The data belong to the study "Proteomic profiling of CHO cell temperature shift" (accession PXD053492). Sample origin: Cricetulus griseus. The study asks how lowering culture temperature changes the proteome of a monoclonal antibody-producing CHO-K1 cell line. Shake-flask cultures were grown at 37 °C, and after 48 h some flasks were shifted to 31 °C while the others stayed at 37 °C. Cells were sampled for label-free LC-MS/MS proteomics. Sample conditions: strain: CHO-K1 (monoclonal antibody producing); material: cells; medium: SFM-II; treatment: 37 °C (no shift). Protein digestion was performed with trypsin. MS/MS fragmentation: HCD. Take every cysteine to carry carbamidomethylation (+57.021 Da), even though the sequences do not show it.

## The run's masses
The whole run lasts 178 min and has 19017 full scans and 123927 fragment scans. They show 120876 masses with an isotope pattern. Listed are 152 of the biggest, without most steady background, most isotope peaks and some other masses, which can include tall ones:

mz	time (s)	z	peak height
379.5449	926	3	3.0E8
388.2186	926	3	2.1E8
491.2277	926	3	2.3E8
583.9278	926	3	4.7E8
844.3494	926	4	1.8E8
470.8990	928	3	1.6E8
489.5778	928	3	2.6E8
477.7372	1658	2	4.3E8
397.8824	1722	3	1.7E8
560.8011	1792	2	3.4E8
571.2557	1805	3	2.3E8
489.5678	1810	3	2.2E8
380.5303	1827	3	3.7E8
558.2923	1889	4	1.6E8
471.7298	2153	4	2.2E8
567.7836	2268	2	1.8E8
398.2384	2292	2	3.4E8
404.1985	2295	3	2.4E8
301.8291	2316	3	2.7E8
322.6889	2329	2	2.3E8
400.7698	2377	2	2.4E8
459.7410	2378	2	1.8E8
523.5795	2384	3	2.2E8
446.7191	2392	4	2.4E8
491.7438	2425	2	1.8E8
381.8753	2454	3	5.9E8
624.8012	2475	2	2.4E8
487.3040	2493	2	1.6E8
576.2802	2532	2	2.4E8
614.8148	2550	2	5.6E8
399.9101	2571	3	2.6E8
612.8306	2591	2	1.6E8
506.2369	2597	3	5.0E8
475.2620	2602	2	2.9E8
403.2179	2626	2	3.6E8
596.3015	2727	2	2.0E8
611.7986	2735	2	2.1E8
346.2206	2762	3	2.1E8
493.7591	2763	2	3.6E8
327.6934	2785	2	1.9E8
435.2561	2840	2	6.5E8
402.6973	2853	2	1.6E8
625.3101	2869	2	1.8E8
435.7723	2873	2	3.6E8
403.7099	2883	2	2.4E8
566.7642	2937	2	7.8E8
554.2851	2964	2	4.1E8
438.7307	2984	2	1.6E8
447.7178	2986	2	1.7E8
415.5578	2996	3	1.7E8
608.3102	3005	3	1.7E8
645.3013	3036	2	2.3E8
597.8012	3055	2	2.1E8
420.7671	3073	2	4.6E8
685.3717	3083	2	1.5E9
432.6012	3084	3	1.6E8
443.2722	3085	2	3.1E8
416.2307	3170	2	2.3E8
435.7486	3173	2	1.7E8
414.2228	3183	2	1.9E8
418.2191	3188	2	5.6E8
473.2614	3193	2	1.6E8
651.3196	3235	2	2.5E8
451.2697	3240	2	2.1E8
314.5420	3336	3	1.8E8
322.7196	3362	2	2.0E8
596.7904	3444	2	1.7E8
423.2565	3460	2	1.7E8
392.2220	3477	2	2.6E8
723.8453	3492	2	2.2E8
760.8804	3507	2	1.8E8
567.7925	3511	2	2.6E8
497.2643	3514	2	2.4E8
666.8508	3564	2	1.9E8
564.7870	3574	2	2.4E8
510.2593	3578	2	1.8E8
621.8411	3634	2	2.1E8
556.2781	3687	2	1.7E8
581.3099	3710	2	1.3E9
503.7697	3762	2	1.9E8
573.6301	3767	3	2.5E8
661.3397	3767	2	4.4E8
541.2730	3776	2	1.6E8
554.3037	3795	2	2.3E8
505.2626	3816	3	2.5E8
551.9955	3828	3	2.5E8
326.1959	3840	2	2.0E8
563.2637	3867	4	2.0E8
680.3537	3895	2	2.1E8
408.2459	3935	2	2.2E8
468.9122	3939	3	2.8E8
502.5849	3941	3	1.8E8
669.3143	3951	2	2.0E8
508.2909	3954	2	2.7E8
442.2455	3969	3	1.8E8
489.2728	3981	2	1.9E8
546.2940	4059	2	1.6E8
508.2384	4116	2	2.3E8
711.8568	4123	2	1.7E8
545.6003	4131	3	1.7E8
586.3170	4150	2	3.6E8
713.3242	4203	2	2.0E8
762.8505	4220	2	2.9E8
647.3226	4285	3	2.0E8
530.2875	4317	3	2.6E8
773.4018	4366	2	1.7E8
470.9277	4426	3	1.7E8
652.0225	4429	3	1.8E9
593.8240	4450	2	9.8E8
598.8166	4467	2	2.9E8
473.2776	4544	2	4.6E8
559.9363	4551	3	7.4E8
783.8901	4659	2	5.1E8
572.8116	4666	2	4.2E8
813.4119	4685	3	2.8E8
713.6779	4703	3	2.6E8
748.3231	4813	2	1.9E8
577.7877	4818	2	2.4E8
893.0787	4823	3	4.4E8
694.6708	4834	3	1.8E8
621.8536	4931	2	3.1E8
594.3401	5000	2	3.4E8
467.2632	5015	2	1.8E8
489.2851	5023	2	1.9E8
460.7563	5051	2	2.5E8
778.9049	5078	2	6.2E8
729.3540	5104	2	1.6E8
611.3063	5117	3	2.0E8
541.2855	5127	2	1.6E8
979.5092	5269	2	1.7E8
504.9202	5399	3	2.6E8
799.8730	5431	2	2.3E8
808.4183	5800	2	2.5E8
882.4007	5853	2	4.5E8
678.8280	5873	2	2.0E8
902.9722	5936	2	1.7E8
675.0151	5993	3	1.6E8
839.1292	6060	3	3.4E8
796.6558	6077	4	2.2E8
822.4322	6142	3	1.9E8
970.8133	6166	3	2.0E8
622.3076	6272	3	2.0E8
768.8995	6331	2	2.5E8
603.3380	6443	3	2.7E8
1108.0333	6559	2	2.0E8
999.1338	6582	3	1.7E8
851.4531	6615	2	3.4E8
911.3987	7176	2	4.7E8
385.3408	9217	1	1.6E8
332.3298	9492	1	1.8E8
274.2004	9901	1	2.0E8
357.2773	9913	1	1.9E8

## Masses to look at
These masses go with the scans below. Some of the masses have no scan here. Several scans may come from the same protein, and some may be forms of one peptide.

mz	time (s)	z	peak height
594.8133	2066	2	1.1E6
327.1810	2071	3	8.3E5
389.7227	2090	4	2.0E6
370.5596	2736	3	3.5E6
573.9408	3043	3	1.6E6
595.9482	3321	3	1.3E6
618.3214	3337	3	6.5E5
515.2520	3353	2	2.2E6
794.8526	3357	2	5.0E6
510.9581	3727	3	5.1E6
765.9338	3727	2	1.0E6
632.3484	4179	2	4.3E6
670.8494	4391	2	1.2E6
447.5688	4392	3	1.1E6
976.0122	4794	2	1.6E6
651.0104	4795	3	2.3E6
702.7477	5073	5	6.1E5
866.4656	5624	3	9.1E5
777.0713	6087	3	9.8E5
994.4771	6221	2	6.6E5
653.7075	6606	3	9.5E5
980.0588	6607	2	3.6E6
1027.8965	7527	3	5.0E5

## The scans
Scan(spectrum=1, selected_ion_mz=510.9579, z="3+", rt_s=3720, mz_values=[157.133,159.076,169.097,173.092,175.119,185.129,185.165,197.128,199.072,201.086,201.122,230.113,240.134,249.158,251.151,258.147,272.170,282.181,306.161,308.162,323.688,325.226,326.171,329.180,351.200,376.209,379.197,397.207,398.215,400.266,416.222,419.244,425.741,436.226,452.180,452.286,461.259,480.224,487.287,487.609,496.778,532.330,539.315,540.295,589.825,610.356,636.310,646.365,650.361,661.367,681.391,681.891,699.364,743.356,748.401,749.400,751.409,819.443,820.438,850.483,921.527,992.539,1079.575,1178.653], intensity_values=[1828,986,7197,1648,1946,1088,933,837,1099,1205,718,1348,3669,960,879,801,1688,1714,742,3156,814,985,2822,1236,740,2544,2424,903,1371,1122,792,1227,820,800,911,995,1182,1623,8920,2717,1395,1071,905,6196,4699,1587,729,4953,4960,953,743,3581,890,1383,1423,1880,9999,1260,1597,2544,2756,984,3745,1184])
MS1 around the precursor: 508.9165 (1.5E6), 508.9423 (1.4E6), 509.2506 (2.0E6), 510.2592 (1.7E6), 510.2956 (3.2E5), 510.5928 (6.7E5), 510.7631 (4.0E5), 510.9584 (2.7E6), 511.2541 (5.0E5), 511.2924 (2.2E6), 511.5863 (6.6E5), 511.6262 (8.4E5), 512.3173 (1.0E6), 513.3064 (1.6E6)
Leading candidate: APALVSAAVTYSKPR (confident)
From: a variant or close relative of Histone-lysine N-methyltransferase 2A (H671_4g12979, A0A061I640)
Matched peaks:
175.119 y1
272.170 y2
400.266 y3
650.361 y5
751.409 y6
376.209 y6 2+
850.483 y7
425.741 y7 2+
461.259 y8 2+
992.539 y9
496.778 y9 2+
1079.575 y10
540.295 y10 2+
1178.653 y11
589.825 y11 2+
646.365 y12 2+
681.891 y13 2+
169.097 b2
240.134 b3
452.286 b5
539.315 b6
610.356 b7
681.391 b8
157.133 internal AL-CO
159.076 internal SA
185.129 internal AL
201.122 internal VT
230.113 internal SAA
258.147 internal VSA
282.181 internal PAL
329.180 internal VSAA
379.197 internal YSK
Another precursor seems to contribute: EAASELLMR, 2+, precursor 510.26. Ions: b2 201.086, y2 306.161, y3 419.244, y4 532.330, y5 661.367, y6 748.401, y7 819.443

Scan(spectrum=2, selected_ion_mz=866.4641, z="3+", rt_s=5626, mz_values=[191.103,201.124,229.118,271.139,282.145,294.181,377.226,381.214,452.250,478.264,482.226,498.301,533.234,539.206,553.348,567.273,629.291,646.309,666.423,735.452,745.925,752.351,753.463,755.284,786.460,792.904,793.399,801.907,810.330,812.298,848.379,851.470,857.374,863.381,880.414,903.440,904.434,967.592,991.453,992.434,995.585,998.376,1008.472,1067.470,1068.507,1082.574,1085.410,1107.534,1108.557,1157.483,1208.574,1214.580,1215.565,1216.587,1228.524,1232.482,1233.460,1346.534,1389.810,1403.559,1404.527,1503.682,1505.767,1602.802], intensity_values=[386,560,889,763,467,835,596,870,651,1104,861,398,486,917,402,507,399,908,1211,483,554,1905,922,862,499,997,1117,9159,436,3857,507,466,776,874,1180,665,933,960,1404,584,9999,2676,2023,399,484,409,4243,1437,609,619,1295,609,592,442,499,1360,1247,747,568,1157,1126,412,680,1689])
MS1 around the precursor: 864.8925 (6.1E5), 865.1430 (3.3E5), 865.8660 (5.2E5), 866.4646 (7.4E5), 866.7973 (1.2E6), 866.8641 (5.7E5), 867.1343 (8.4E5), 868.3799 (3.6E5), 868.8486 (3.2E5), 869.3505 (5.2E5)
Leading candidate: LRSPVISIEPPSLTVQQGQDASFK (confident)
From: Basement membrane-specific heparan sulfate proteoglycan core protein (Hspg2, A0A8C2N3A8)
Matched peaks:
294.181 y2
381.214 y3
452.250 y4
567.273 y5
752.351 y7
880.414 y8
1008.472 y9
1107.534 y10
1208.574 y11
1505.767 y14
1602.802 y15
801.907 y15 2+
553.348 b5
666.423 b6
753.463 b7
995.585 b9
498.301 b9 2+
1389.810 b13
745.925 b14 2+
863.381 y8-NH3
991.453 y9-NH3
792.904 y15-H2O 2+
793.399 y15-NH3 2+
735.452 b7-H2O
786.460 b15-H2O 2+
967.592 a9
201.124 internal IS
282.145 internal PPS

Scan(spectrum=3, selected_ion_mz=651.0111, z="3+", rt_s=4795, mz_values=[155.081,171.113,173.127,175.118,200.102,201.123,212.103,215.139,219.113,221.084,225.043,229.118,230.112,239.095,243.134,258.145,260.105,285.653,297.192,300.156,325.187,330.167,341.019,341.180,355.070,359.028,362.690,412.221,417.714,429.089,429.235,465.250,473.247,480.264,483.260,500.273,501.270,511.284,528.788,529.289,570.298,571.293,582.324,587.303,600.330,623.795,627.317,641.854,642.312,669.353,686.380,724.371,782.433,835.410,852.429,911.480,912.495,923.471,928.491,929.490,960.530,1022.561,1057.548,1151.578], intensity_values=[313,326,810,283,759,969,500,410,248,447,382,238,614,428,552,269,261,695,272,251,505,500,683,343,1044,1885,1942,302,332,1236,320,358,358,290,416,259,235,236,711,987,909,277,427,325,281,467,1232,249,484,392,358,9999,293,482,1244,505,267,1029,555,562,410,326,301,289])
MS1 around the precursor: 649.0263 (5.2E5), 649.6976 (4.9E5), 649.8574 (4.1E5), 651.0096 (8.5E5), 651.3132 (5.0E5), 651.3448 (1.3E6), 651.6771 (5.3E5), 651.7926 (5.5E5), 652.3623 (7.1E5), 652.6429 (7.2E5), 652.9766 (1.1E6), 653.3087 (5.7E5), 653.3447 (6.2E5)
Leading candidate: AASISAVSLEVAQPGPSGGPR (confident)
From: Basement membrane-specific heparan sulfate proteoglycan core protein (Hspg2, A0A8C2N3A8)
Matched peaks:
175.118 y1
473.247 y5
570.298 y6
285.653 y6 2+
627.317 y7
724.371 y8
362.690 y8 2+
852.429 y9
923.471 y10
1151.578 y12
230.112 b3
501.270 b6
600.330 b7
929.490 b10
835.410 y9-NH3
417.714 y9-H2O 2+
212.103 b3-H2O
325.187 b4-H2O
412.221 b5-H2O
483.260 b6-H2O
582.324 b7-H2O
669.353 b8-H2O
782.433 b9-H2O
911.480 b10-H2O
155.081 internal PG
171.113 internal AV
173.127 internal SI-CO
200.102 internal AQ
201.123 internal SI
215.139 internal LE-CO
229.118 internal EV
243.134 internal LE
258.145 internal SAV
300.156 internal EVA
330.167 internal SLE
429.235 internal VSLE

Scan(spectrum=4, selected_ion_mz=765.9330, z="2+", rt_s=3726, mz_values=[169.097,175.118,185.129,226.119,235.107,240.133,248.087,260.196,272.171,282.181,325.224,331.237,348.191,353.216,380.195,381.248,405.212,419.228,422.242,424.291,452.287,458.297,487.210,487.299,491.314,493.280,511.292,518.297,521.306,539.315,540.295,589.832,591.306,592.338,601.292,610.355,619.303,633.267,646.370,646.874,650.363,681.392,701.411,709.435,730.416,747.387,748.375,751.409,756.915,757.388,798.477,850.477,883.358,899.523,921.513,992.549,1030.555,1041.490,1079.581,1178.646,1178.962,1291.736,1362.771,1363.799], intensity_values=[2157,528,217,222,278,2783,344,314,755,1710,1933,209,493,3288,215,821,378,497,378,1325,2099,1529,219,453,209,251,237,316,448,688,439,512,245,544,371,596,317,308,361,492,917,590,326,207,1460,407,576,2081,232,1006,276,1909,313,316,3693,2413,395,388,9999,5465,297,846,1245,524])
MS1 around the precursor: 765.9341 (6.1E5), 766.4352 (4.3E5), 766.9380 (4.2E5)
Same neutral mass as scan 1, in a different charge state and at about the same time. The peaks in common include scan 1's y6, y7, y9, y10, y10 2+, y11, y11 2+ and y12 2+.
Leading candidate: APALVSAAVTYSKPR (confident)
From: a variant or close relative of Histone-lysine N-methyltransferase 2A (H671_4g12979, A0A061I640)
Matched peaks:
175.118 y1
272.171 y2
487.299 y4
650.363 y5
751.409 y6
850.477 y7
921.513 y8
992.549 y9
1079.581 y10
540.295 y10 2+
1178.646 y11
589.832 y11 2+
1291.736 y12
646.370 y12 2+
1362.771 y13
730.416 y14 2+
169.097 b2
240.133 b3
353.216 b4
452.287 b5
539.315 b6
610.355 b7
681.392 b8
521.306 b6-H2O
592.338 b7-H2O
325.224 a4
424.291 a5
185.129 internal AL
282.181 internal PAL
381.248 internal PALV
646.874 y12 2+ M+1

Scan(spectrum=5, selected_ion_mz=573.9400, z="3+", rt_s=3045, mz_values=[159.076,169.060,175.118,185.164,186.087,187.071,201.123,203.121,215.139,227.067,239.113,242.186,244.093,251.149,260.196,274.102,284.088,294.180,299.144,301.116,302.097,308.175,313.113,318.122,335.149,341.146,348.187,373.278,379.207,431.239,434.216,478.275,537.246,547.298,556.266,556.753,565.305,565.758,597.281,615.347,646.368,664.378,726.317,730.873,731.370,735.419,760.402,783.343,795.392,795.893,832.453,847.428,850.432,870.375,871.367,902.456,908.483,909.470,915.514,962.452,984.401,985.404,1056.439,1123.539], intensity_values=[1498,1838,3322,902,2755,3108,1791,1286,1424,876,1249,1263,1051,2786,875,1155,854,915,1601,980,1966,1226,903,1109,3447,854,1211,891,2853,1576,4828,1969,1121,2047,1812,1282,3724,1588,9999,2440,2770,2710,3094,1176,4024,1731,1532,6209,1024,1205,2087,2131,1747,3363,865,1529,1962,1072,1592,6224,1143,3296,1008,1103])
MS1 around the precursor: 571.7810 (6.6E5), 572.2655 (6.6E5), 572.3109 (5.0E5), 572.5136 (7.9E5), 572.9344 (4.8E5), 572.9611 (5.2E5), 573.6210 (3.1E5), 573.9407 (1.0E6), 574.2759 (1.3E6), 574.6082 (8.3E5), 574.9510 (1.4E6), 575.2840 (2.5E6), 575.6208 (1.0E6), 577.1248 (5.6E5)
Leading candidate: LHQVSVADSGEYVCR (confident)
From: Basement membrane-specific heparan sulfate proteoglycan core protein (Hspg2, A0A8C2N3A8)
Matched peaks:
175.118 y1
335.149 y2
434.216 y3
597.281 y4
299.144 y4 2+
726.317 y5
783.343 y6
870.375 y7
985.404 y8
1056.439 y9
251.149 b2
379.207 b3
478.275 b4
565.305 b5
664.378 b6
735.419 b7
850.432 b8
1123.539 b11
318.122 y2-NH3
547.298 b5-H2O
646.368 b6-H2O
159.076 internal AD-CO
187.071 internal AD
274.102 internal ADS

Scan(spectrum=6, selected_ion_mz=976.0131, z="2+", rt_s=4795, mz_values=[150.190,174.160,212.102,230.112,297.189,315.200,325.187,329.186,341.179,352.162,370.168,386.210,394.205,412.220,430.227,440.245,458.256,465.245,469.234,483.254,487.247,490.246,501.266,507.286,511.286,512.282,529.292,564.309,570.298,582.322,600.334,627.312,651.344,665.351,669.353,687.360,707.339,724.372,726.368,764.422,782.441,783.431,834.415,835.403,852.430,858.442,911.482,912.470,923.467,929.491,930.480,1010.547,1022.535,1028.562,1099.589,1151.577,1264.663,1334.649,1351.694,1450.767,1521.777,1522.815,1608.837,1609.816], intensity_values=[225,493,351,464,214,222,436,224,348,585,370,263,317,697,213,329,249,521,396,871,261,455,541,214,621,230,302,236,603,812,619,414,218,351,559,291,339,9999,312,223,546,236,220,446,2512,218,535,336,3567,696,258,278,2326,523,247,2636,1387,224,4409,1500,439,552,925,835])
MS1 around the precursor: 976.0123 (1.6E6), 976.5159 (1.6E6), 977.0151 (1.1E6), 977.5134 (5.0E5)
Same neutral mass as scan 3, in a different charge state and at about the same time. Recurring here: that scan's b7, b10, y6, y7, y8, y9, y10 and y12.
Leading candidate: AASISAVSLEVAQPGPSGGPR (confident)
From: Basement membrane-specific heparan sulfate proteoglycan core protein (Hspg2, A0A8C2N3A8)
Matched peaks:
386.210 y4
570.298 y6
627.312 y7
724.372 y8
852.430 y9
923.467 y10
1022.535 y11
1151.577 y12
1264.663 y13
1351.694 y14
1450.767 y15
1608.837 y17
230.112 b3
430.227 b5
501.266 b6
600.334 b7
687.360 b8
929.491 b10
1028.562 b11
1099.589 b12
707.339 y8-NH3
834.415 y9-H2O
835.403 y9-NH3
212.102 b3-H2O
325.187 b4-H2O
412.220 b5-H2O
483.254 b6-H2O
582.322 b7-H2O
669.353 b8-H2O
782.441 b9-H2O
911.482 b10-H2O
1010.547 b11-H2O

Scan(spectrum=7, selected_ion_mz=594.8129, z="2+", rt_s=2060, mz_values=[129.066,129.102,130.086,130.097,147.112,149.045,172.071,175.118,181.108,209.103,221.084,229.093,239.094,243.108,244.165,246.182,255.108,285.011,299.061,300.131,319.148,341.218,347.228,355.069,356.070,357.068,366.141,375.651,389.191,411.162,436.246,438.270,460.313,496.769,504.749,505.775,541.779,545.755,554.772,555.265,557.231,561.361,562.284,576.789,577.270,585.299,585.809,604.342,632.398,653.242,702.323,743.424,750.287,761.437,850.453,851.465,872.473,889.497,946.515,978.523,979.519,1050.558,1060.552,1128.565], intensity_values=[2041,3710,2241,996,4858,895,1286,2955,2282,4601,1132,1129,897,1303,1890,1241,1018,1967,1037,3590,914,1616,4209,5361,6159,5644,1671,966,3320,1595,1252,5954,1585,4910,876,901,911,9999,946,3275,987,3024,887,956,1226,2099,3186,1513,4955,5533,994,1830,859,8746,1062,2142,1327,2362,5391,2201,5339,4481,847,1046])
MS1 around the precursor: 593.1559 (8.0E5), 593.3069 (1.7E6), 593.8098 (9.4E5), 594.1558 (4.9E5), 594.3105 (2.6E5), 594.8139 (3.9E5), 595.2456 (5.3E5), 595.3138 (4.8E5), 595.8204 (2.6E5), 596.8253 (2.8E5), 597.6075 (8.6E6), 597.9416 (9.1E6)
Leading candidate: AGNGQEATITVK (confident)
From: Basement membrane-specific heparan sulfate proteoglycan core protein (Hspg2, A0A8C2N3A8)
Matched peaks:
147.112 y1
246.182 y2
347.228 y3
460.313 y4
561.361 y5
632.398 y6
761.437 y7
889.497 y8
946.515 y9
1060.552 y10
129.066 b2
243.108 b3
300.131 b4
557.231 b6
129.102 y1-H2O
130.086 y1-NH3
743.424 y7-H2O
872.473 y8-NH3
436.246 y8-H2O 2+
411.162 b5-NH3
585.809 prec-H2O 2+
229.093 internal GNG

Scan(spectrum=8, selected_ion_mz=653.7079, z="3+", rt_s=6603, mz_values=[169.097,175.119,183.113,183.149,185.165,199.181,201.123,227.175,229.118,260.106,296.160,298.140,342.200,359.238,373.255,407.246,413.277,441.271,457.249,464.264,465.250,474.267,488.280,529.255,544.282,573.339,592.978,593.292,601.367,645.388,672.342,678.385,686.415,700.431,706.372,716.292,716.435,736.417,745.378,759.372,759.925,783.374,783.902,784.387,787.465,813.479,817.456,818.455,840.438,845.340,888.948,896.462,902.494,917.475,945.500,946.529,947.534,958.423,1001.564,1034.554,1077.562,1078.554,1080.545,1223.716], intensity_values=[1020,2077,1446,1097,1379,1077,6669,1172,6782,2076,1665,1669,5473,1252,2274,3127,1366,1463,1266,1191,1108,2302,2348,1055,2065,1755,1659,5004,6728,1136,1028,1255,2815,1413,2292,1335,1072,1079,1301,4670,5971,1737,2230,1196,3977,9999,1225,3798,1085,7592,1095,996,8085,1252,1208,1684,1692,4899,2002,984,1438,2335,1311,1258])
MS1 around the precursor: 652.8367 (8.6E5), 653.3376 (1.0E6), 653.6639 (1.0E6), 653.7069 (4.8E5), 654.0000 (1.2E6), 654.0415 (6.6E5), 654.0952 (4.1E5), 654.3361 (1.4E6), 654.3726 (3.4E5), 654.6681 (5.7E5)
Leading candidate: VELVPPTPAEIPAAIQSVK (probable)
From: Histone-lysine N-methyltransferase 2A (H671_4g12979, A0A061I640)
Matched peaks:
645.388 y6
716.435 y7
813.479 y8
407.246 y8 2+
1223.716 y12
759.925 y15 2+
229.118 b2
342.200 b3
441.271 b4
736.417 b7
201.123 a2
413.277 a4
296.160 internal PPT
298.140 internal PAE
593.292 internal PPTPAE

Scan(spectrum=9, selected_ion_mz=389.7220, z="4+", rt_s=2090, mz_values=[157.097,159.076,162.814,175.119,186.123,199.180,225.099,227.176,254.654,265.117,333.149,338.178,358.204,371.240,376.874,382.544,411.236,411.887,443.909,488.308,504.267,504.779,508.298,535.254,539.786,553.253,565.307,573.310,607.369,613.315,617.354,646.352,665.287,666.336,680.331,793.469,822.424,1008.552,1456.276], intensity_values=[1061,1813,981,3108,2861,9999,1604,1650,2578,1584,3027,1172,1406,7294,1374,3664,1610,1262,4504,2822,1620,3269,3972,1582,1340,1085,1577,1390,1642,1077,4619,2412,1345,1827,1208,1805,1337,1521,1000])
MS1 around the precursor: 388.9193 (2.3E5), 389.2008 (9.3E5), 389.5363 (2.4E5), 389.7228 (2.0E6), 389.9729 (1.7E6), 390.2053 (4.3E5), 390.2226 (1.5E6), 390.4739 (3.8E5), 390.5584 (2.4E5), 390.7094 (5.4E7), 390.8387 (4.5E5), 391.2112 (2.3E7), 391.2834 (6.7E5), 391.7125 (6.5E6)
Leading candidate: LIPSHSQSVVHPVR (confident)
From: Basement membrane-specific heparan sulfate proteoglycan core protein (Hspg2, A0A8C2N3A8)
Matched peaks:
175.119 y1
371.240 y3
186.123 y3 2+
508.298 y4
254.654 y4 2+
607.369 y5
793.469 y7
1008.552 y9
504.779 y9 2+
573.310 y10 2+
382.544 y10 3+
443.909 y12 3+
227.176 b2
199.180 a2
225.099 internal SH

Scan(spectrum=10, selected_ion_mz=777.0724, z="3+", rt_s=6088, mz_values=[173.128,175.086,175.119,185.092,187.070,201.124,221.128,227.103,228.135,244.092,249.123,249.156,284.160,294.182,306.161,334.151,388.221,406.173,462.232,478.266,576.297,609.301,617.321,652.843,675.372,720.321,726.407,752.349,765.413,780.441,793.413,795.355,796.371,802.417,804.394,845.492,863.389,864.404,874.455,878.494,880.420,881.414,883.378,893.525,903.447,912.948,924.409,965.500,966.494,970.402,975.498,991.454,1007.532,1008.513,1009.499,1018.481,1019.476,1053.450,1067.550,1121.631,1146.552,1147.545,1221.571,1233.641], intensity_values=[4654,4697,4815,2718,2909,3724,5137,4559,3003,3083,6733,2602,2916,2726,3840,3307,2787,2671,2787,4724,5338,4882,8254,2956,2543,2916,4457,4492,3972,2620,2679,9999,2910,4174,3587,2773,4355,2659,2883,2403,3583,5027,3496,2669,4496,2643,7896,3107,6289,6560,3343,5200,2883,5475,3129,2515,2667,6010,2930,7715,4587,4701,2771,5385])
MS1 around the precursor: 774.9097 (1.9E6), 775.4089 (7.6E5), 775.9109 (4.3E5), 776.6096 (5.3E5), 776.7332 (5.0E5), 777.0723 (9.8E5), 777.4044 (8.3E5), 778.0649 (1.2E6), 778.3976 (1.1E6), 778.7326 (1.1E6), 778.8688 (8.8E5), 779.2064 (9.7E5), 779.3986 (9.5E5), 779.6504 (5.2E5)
Leading candidate: SPVISIEPPSLTVQQGQDASFK at M+1 (probable)
From: Basement membrane-specific heparan sulfate proteoglycan core protein (Hspg2, A0A8C2N3A8)
Matched peaks:
294.182 y2
752.349 y7
880.420 y8
966.494 y18 2+
185.092 b2
284.160 b3
726.407 b7
1007.532 b10
863.389 y8-NH3
991.454 y9-NH3

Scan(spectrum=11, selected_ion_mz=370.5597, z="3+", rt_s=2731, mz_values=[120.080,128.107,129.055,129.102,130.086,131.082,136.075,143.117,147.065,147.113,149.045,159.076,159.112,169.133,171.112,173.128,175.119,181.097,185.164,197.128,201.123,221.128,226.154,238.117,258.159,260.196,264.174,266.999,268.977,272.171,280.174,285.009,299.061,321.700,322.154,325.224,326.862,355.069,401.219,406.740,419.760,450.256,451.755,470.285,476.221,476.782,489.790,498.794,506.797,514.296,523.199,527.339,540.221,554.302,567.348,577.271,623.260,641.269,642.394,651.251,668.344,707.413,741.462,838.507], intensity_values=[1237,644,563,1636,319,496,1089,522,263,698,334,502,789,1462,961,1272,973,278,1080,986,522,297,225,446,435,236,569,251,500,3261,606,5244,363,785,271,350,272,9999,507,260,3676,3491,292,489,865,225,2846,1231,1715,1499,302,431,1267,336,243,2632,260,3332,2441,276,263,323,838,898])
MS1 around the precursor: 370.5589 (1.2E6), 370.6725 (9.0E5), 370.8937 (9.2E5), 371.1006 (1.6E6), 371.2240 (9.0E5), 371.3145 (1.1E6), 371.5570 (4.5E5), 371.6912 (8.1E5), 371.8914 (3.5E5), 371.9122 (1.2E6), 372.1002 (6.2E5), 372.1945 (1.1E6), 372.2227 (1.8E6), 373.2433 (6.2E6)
Leading candidate: LGTPVKLEPR (confident)
From: Basement membrane-specific heparan sulfate proteoglycan core protein (Hspg2, A0A8C2N3A8)
Matched peaks:
175.119 y1
272.171 y2
401.219 y3
514.296 y4
642.394 y5
321.700 y5 2+
741.462 y6
280.174 y7 3+
470.285 y8 2+
498.794 y9 2+
171.112 b2
838.507 b8
419.760 b8 2+
489.790 y9-H2O 2+
143.117 a2
325.224 internal PVK
567.348 internal PVKLE

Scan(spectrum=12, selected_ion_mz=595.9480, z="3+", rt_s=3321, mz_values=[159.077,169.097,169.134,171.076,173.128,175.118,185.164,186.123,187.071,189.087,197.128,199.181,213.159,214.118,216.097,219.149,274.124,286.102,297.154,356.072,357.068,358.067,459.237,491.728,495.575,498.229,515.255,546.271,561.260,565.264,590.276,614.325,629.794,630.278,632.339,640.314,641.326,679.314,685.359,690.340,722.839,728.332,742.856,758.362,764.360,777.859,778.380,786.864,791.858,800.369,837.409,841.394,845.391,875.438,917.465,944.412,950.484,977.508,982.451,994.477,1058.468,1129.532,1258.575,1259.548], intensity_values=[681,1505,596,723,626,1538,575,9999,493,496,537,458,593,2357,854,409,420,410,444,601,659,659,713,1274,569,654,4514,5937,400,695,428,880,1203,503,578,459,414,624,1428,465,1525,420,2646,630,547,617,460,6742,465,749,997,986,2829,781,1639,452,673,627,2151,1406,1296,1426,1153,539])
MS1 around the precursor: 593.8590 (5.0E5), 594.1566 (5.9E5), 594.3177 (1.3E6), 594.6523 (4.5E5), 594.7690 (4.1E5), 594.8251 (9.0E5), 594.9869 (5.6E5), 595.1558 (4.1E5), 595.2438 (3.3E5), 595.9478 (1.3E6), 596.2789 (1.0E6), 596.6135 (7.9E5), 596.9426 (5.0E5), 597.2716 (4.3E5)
Leading candidate: NVGASVEFHCAVPNER (confident)
From: Basement membrane-specific heparan sulfate proteoglycan core protein (Hspg2, A0A8C2N3A8)
Matched peaks:
175.118 y1
515.255 y4
614.325 y5
685.359 y6
845.391 y7
982.451 y8
491.728 y8 2+
1129.532 y9
565.264 y9 2+
1258.575 y10
629.794 y10 2+
679.314 y11 2+
722.839 y12 2+
758.362 y13 2+
786.864 y14 2+
214.118 b2
498.229 y4-NH3
777.859 y14-H2O 2+
186.123 a2
590.276 prec-NH3 3+
159.077 internal AS
169.134 internal VP-CO
197.128 internal VP
216.097 internal GAS

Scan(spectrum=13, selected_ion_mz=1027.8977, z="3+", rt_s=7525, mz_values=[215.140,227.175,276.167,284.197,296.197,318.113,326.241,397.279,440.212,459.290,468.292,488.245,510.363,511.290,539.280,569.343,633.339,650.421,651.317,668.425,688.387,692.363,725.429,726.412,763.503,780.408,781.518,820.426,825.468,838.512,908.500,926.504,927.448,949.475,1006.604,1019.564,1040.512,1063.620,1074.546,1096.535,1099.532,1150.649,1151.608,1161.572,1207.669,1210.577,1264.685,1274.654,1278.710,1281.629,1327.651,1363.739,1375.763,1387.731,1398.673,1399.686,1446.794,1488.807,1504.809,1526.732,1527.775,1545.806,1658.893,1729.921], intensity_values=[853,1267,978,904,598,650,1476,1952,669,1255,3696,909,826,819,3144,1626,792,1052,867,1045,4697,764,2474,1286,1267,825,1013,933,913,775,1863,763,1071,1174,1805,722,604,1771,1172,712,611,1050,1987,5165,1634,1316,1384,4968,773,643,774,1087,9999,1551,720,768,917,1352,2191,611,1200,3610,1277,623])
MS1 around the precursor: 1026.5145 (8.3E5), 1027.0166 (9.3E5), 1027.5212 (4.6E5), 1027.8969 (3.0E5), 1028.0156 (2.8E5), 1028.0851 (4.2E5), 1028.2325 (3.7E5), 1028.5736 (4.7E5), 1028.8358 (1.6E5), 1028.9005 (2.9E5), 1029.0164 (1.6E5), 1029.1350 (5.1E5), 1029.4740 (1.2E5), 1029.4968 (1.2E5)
Leading candidate: VEGGPVPLESSVLVTIEPAGSGPALGVTPPVR (confident)
From: Basement membrane-specific heparan sulfate proteoglycan core protein (Hspg2, A0A8C2N3A8)
Matched peaks:
468.292 y4
569.343 y5
725.429 y7
838.512 y8
1006.604 y10
1063.620 y11
1150.649 y12
1207.669 y13
1278.710 y14
1375.763 y15
688.387 y15 2+
1504.809 y16
440.212 b5
539.280 b6
1151.608 b12
1264.685 b13
1363.739 b14
276.167 y5-H2O 2+
1446.794 b15-H2O
511.290 a6
215.140 internal TI
Another precursor seems to contribute: LLVALGTLISDDSNAIQLAK, 2+, precursor 1028.09. Ions: b2 227.175, b3 326.241, b4 397.279, y4 459.290, b5 510.363, b8 781.518, y10 1074.546, y11 1161.572, y12 1274.654, y13 1387.731, y15 1545.806, y16 1658.893, y17 1729.921

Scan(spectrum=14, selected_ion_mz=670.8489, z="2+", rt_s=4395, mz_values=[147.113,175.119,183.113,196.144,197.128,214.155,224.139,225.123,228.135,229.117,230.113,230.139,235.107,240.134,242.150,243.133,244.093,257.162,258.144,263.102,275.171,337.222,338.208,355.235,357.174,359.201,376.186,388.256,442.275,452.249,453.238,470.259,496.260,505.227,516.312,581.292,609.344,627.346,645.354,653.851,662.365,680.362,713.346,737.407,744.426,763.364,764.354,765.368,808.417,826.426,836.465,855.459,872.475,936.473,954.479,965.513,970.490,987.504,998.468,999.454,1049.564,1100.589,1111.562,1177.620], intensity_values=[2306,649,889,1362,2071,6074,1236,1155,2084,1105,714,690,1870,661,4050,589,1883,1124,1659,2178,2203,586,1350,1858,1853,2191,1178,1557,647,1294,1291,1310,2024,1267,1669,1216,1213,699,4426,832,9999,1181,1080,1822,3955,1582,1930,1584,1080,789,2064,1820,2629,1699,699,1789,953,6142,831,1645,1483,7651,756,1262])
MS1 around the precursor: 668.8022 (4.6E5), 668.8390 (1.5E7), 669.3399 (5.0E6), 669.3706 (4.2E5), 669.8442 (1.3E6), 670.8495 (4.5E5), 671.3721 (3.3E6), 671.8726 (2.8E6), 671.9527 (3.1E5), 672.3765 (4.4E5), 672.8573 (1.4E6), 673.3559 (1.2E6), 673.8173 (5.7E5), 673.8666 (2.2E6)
Leading candidate: DFLEVQIHPSR (confident)
From: Basement membrane-specific heparan sulfate proteoglycan core protein (Hspg2, A0A8C2N3A8)
Matched peaks:
175.119 y1
359.201 y3
496.260 y4
609.344 y5
737.407 y6
836.465 y7
965.513 y8
263.102 b2
376.186 b3
505.227 b4
235.107 a2

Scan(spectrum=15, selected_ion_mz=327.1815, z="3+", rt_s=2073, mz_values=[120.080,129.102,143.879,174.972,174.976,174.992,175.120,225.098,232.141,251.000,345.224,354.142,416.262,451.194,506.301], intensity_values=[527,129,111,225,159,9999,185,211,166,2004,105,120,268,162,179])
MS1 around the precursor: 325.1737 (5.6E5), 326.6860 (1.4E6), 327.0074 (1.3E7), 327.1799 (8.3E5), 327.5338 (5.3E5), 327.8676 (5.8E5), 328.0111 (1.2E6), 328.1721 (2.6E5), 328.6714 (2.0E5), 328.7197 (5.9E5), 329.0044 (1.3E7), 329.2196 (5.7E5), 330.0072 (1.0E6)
Leading candidate: SHEPLALGR (probable)
From: Basement membrane-specific heparan sulfate proteoglycan core protein (Hspg2, A0A8C2N3A8)
Matched peaks:
175.120 y1
232.141 y2
345.224 y3
416.262 y4
225.098 b2
354.142 b3
451.194 b4

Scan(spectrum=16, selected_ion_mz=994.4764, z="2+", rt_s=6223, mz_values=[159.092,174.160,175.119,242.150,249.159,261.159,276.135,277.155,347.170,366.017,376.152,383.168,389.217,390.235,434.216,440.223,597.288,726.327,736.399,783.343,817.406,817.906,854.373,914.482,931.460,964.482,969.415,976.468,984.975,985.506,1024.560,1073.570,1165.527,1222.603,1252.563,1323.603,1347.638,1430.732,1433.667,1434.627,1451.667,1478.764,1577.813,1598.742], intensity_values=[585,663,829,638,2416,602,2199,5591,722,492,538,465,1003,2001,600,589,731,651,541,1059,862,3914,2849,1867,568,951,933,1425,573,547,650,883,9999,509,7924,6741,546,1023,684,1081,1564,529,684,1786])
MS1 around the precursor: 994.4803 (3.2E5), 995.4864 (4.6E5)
Leading candidate: LYIFQASPVDAGEYVCR (confident)
From: Basement membrane-specific heparan sulfate proteoglycan core protein (Hspg2, A0A8C2N3A8)
Matched peaks:
175.119 y1
434.216 y3
597.288 y4
726.327 y5
783.343 y6
854.373 y7
969.415 y8
1165.527 y10
1252.563 y11
1323.603 y12
1451.667 y13
1598.742 y14
277.155 b2
390.235 b3
736.399 b6
1433.667 y13-H2O
1434.627 y13-NH3
249.159 a2
261.159 internal IF
276.135 internal FQ
347.170 internal FQA
389.217 internal IFQ

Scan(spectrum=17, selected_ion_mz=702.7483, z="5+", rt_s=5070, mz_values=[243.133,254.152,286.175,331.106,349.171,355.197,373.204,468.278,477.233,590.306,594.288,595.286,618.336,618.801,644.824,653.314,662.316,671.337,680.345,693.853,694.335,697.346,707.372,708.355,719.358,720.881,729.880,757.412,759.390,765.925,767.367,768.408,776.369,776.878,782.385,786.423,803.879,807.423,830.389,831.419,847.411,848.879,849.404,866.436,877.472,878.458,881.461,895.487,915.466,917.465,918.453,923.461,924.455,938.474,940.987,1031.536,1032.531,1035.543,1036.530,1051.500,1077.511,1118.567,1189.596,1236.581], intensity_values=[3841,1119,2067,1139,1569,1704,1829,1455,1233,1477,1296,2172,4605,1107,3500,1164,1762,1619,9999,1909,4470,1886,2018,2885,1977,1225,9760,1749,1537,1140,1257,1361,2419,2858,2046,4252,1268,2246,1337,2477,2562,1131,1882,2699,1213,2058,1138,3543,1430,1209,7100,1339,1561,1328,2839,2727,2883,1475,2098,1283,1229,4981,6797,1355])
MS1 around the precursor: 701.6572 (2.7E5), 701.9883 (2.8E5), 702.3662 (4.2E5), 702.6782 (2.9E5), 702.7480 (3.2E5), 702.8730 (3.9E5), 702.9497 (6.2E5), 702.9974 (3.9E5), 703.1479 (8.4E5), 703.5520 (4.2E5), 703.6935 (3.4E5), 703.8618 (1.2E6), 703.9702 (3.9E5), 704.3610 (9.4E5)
Leading candidate: IETSPSHVAEGQSLDLNCLVAGQAHPQISWHK (probable)
From: Basement membrane-specific heparan sulfate proteoglycan core protein (Hspg2, A0A8C2N3A8)
Matched peaks:
1032.531 y8
644.824 y11 2+
680.345 y12 2+
729.880 y13 2+
786.423 y14 2+
866.436 y15 2+
923.461 y16 2+
243.133 b2
1051.500 b10
1236.581 b12
662.316 b13 2+
776.369 b15 2+
877.472 y7-H2O
671.337 y12-H2O 2+
720.881 y13-H2O 2+
767.367 b15-H2O 2+
Another precursor seems to contribute: TLASLAQELQDSK, 2+, precursor 702.37. Ions: b3 286.175, y3 349.171, b4 373.204, y6 719.358, y7 847.411, y8 918.453, y9 1031.536, y10 1118.567, y11 1189.596

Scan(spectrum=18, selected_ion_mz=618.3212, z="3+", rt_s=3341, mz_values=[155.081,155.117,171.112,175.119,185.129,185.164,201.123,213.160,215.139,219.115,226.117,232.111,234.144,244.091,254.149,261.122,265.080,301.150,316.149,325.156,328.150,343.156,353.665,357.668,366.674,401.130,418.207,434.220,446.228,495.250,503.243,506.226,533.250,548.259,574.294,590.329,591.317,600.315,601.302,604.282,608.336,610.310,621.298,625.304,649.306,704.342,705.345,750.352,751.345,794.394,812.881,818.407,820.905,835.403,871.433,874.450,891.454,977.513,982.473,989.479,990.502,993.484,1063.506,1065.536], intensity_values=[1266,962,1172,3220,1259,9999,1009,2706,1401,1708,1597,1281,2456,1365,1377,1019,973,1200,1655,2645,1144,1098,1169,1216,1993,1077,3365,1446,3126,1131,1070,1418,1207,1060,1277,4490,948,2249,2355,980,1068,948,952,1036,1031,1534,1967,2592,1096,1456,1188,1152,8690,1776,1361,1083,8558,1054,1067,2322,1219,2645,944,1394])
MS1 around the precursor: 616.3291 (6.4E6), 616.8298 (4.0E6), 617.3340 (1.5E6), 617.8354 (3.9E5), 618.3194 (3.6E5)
Leading candidate: LVPQAHNTTPGEFNISK (probable)
From: Histone-lysine N-methyltransferase 2A (H671_4g12979, A0A061I640)
Matched peaks:
234.144 y2
608.336 y5
794.394 y7
891.454 y8
446.228 y8 2+
820.905 y15 2+
213.160 b2
590.329 y5-H2O
591.317 y5-NH3
185.164 a2
548.259 internal PQAHN
649.306 internal PQAHNT

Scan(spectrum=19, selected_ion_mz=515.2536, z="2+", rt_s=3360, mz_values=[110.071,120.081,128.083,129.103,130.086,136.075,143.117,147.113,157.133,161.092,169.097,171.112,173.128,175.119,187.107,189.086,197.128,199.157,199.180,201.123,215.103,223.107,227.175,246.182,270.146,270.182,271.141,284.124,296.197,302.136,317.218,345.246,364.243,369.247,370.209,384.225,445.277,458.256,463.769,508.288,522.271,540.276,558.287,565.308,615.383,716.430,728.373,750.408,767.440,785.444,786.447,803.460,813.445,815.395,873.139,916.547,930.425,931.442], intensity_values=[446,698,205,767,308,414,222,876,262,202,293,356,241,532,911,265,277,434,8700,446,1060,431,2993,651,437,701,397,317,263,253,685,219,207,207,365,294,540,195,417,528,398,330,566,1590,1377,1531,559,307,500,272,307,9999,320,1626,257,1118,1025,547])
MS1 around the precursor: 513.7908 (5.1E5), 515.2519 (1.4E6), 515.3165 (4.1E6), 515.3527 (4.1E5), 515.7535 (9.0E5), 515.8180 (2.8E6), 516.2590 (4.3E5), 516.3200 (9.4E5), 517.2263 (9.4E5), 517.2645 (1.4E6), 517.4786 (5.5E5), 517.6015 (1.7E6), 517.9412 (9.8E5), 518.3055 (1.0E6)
Leading candidate: VDSYGGYLR (confident)
From: Basement membrane-specific heparan sulfate proteoglycan core protein (Hspg2, A0A8C2N3A8)
Matched peaks:
175.119 y1
508.288 y4
565.308 y5
728.373 y6
815.395 y7
930.425 y8
215.103 b2
302.136 b3
284.124 b3-H2O
187.107 a2
136.075 imm(Y)
Another precursor seems to contribute: LLSTVAQAVK, 2+, precursor 515.32. Ions: y1 147.113, b2 227.175, y2 246.182, y3 317.218, y4 445.277, y6 615.383, y7 716.430, y8 803.460, y9 916.547

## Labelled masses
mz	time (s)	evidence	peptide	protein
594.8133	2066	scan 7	AGNGQEATITVK	Hspg2
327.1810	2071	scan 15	SHEPLALGR	Hspg2
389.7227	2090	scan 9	LIPSHSQSVVHPVR	Hspg2
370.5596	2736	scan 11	LGTPVKLEPR	Hspg2
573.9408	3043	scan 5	LHQVSVADSGEYVCR	Hspg2
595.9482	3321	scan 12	NVGASVEFHCAVPNER	Hspg2
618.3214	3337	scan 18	LVPQAHNTTPGEFNISK	Histone-lysine N-methyltransferase 2A (A0A061I640)
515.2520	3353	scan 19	VDSYGGYLR	Hspg2
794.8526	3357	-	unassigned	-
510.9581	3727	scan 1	APALVSAAVTYSKPR	a variant or close relative of Histone-lysine N-methyltransferase 2A (A0A061I640)
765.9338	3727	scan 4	APALVSAAVTYSKPR	a variant or close relative of Histone-lysine N-methyltransferase 2A (A0A061I640)
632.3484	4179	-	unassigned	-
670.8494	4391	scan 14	DFLEVQIHPSR	Hspg2
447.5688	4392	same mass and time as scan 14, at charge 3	DFLEVQIHPSR	Hspg2
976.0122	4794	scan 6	AASISAVSLEVAQPGPSGGPR	Hspg2
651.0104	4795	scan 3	AASISAVSLEVAQPGPSGGPR	Hspg2
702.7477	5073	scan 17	IETSPSHVAEGQSLDLNCLVAGQAHPQISWHK	Hspg2
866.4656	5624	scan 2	LRSPVISIEPPSLTVQQGQDASFK	Hspg2
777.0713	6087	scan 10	SPVISIEPPSLTVQQGQDASFK at M+1	Hspg2
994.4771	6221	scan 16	LYIFQASPVDAGEYVCR	Hspg2
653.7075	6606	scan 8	VELVPPTPAEIPAAIQSVK	Histone-lysine N-methyltransferase 2A (A0A061I640)
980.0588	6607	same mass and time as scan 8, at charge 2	VELVPPTPAEIPAAIQSVK	Histone-lysine N-methyltransferase 2A (A0A061I640)
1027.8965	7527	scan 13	VEGGPVPLESSVLVTIEPAGSGPALGVTPPVR	Hspg2

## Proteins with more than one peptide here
- Scans 1, 4, 8 and 18: 3 peptides of Histone-lysine N-methyltransferase 2A (H671_4g12979, A0A061I640) or of its close relatives.
- Scans 2, 3, 5, 6, 7, 9, 10, 11, 12, 13, 14, 15, 16, 17 and 19: 14 peptides of Basement membrane-specific heparan sulfate proteoglycan core protein (Hspg2, A0A8C2N3A8). These scans cover residues 607-615, 1503-1523, 1674-1684, 2296-2324, 2409-2472, 2524-2537, 2683-2697, 3018-3041, 3148-3157, 3410-3425 and 4002-4010 of its 4388 residues.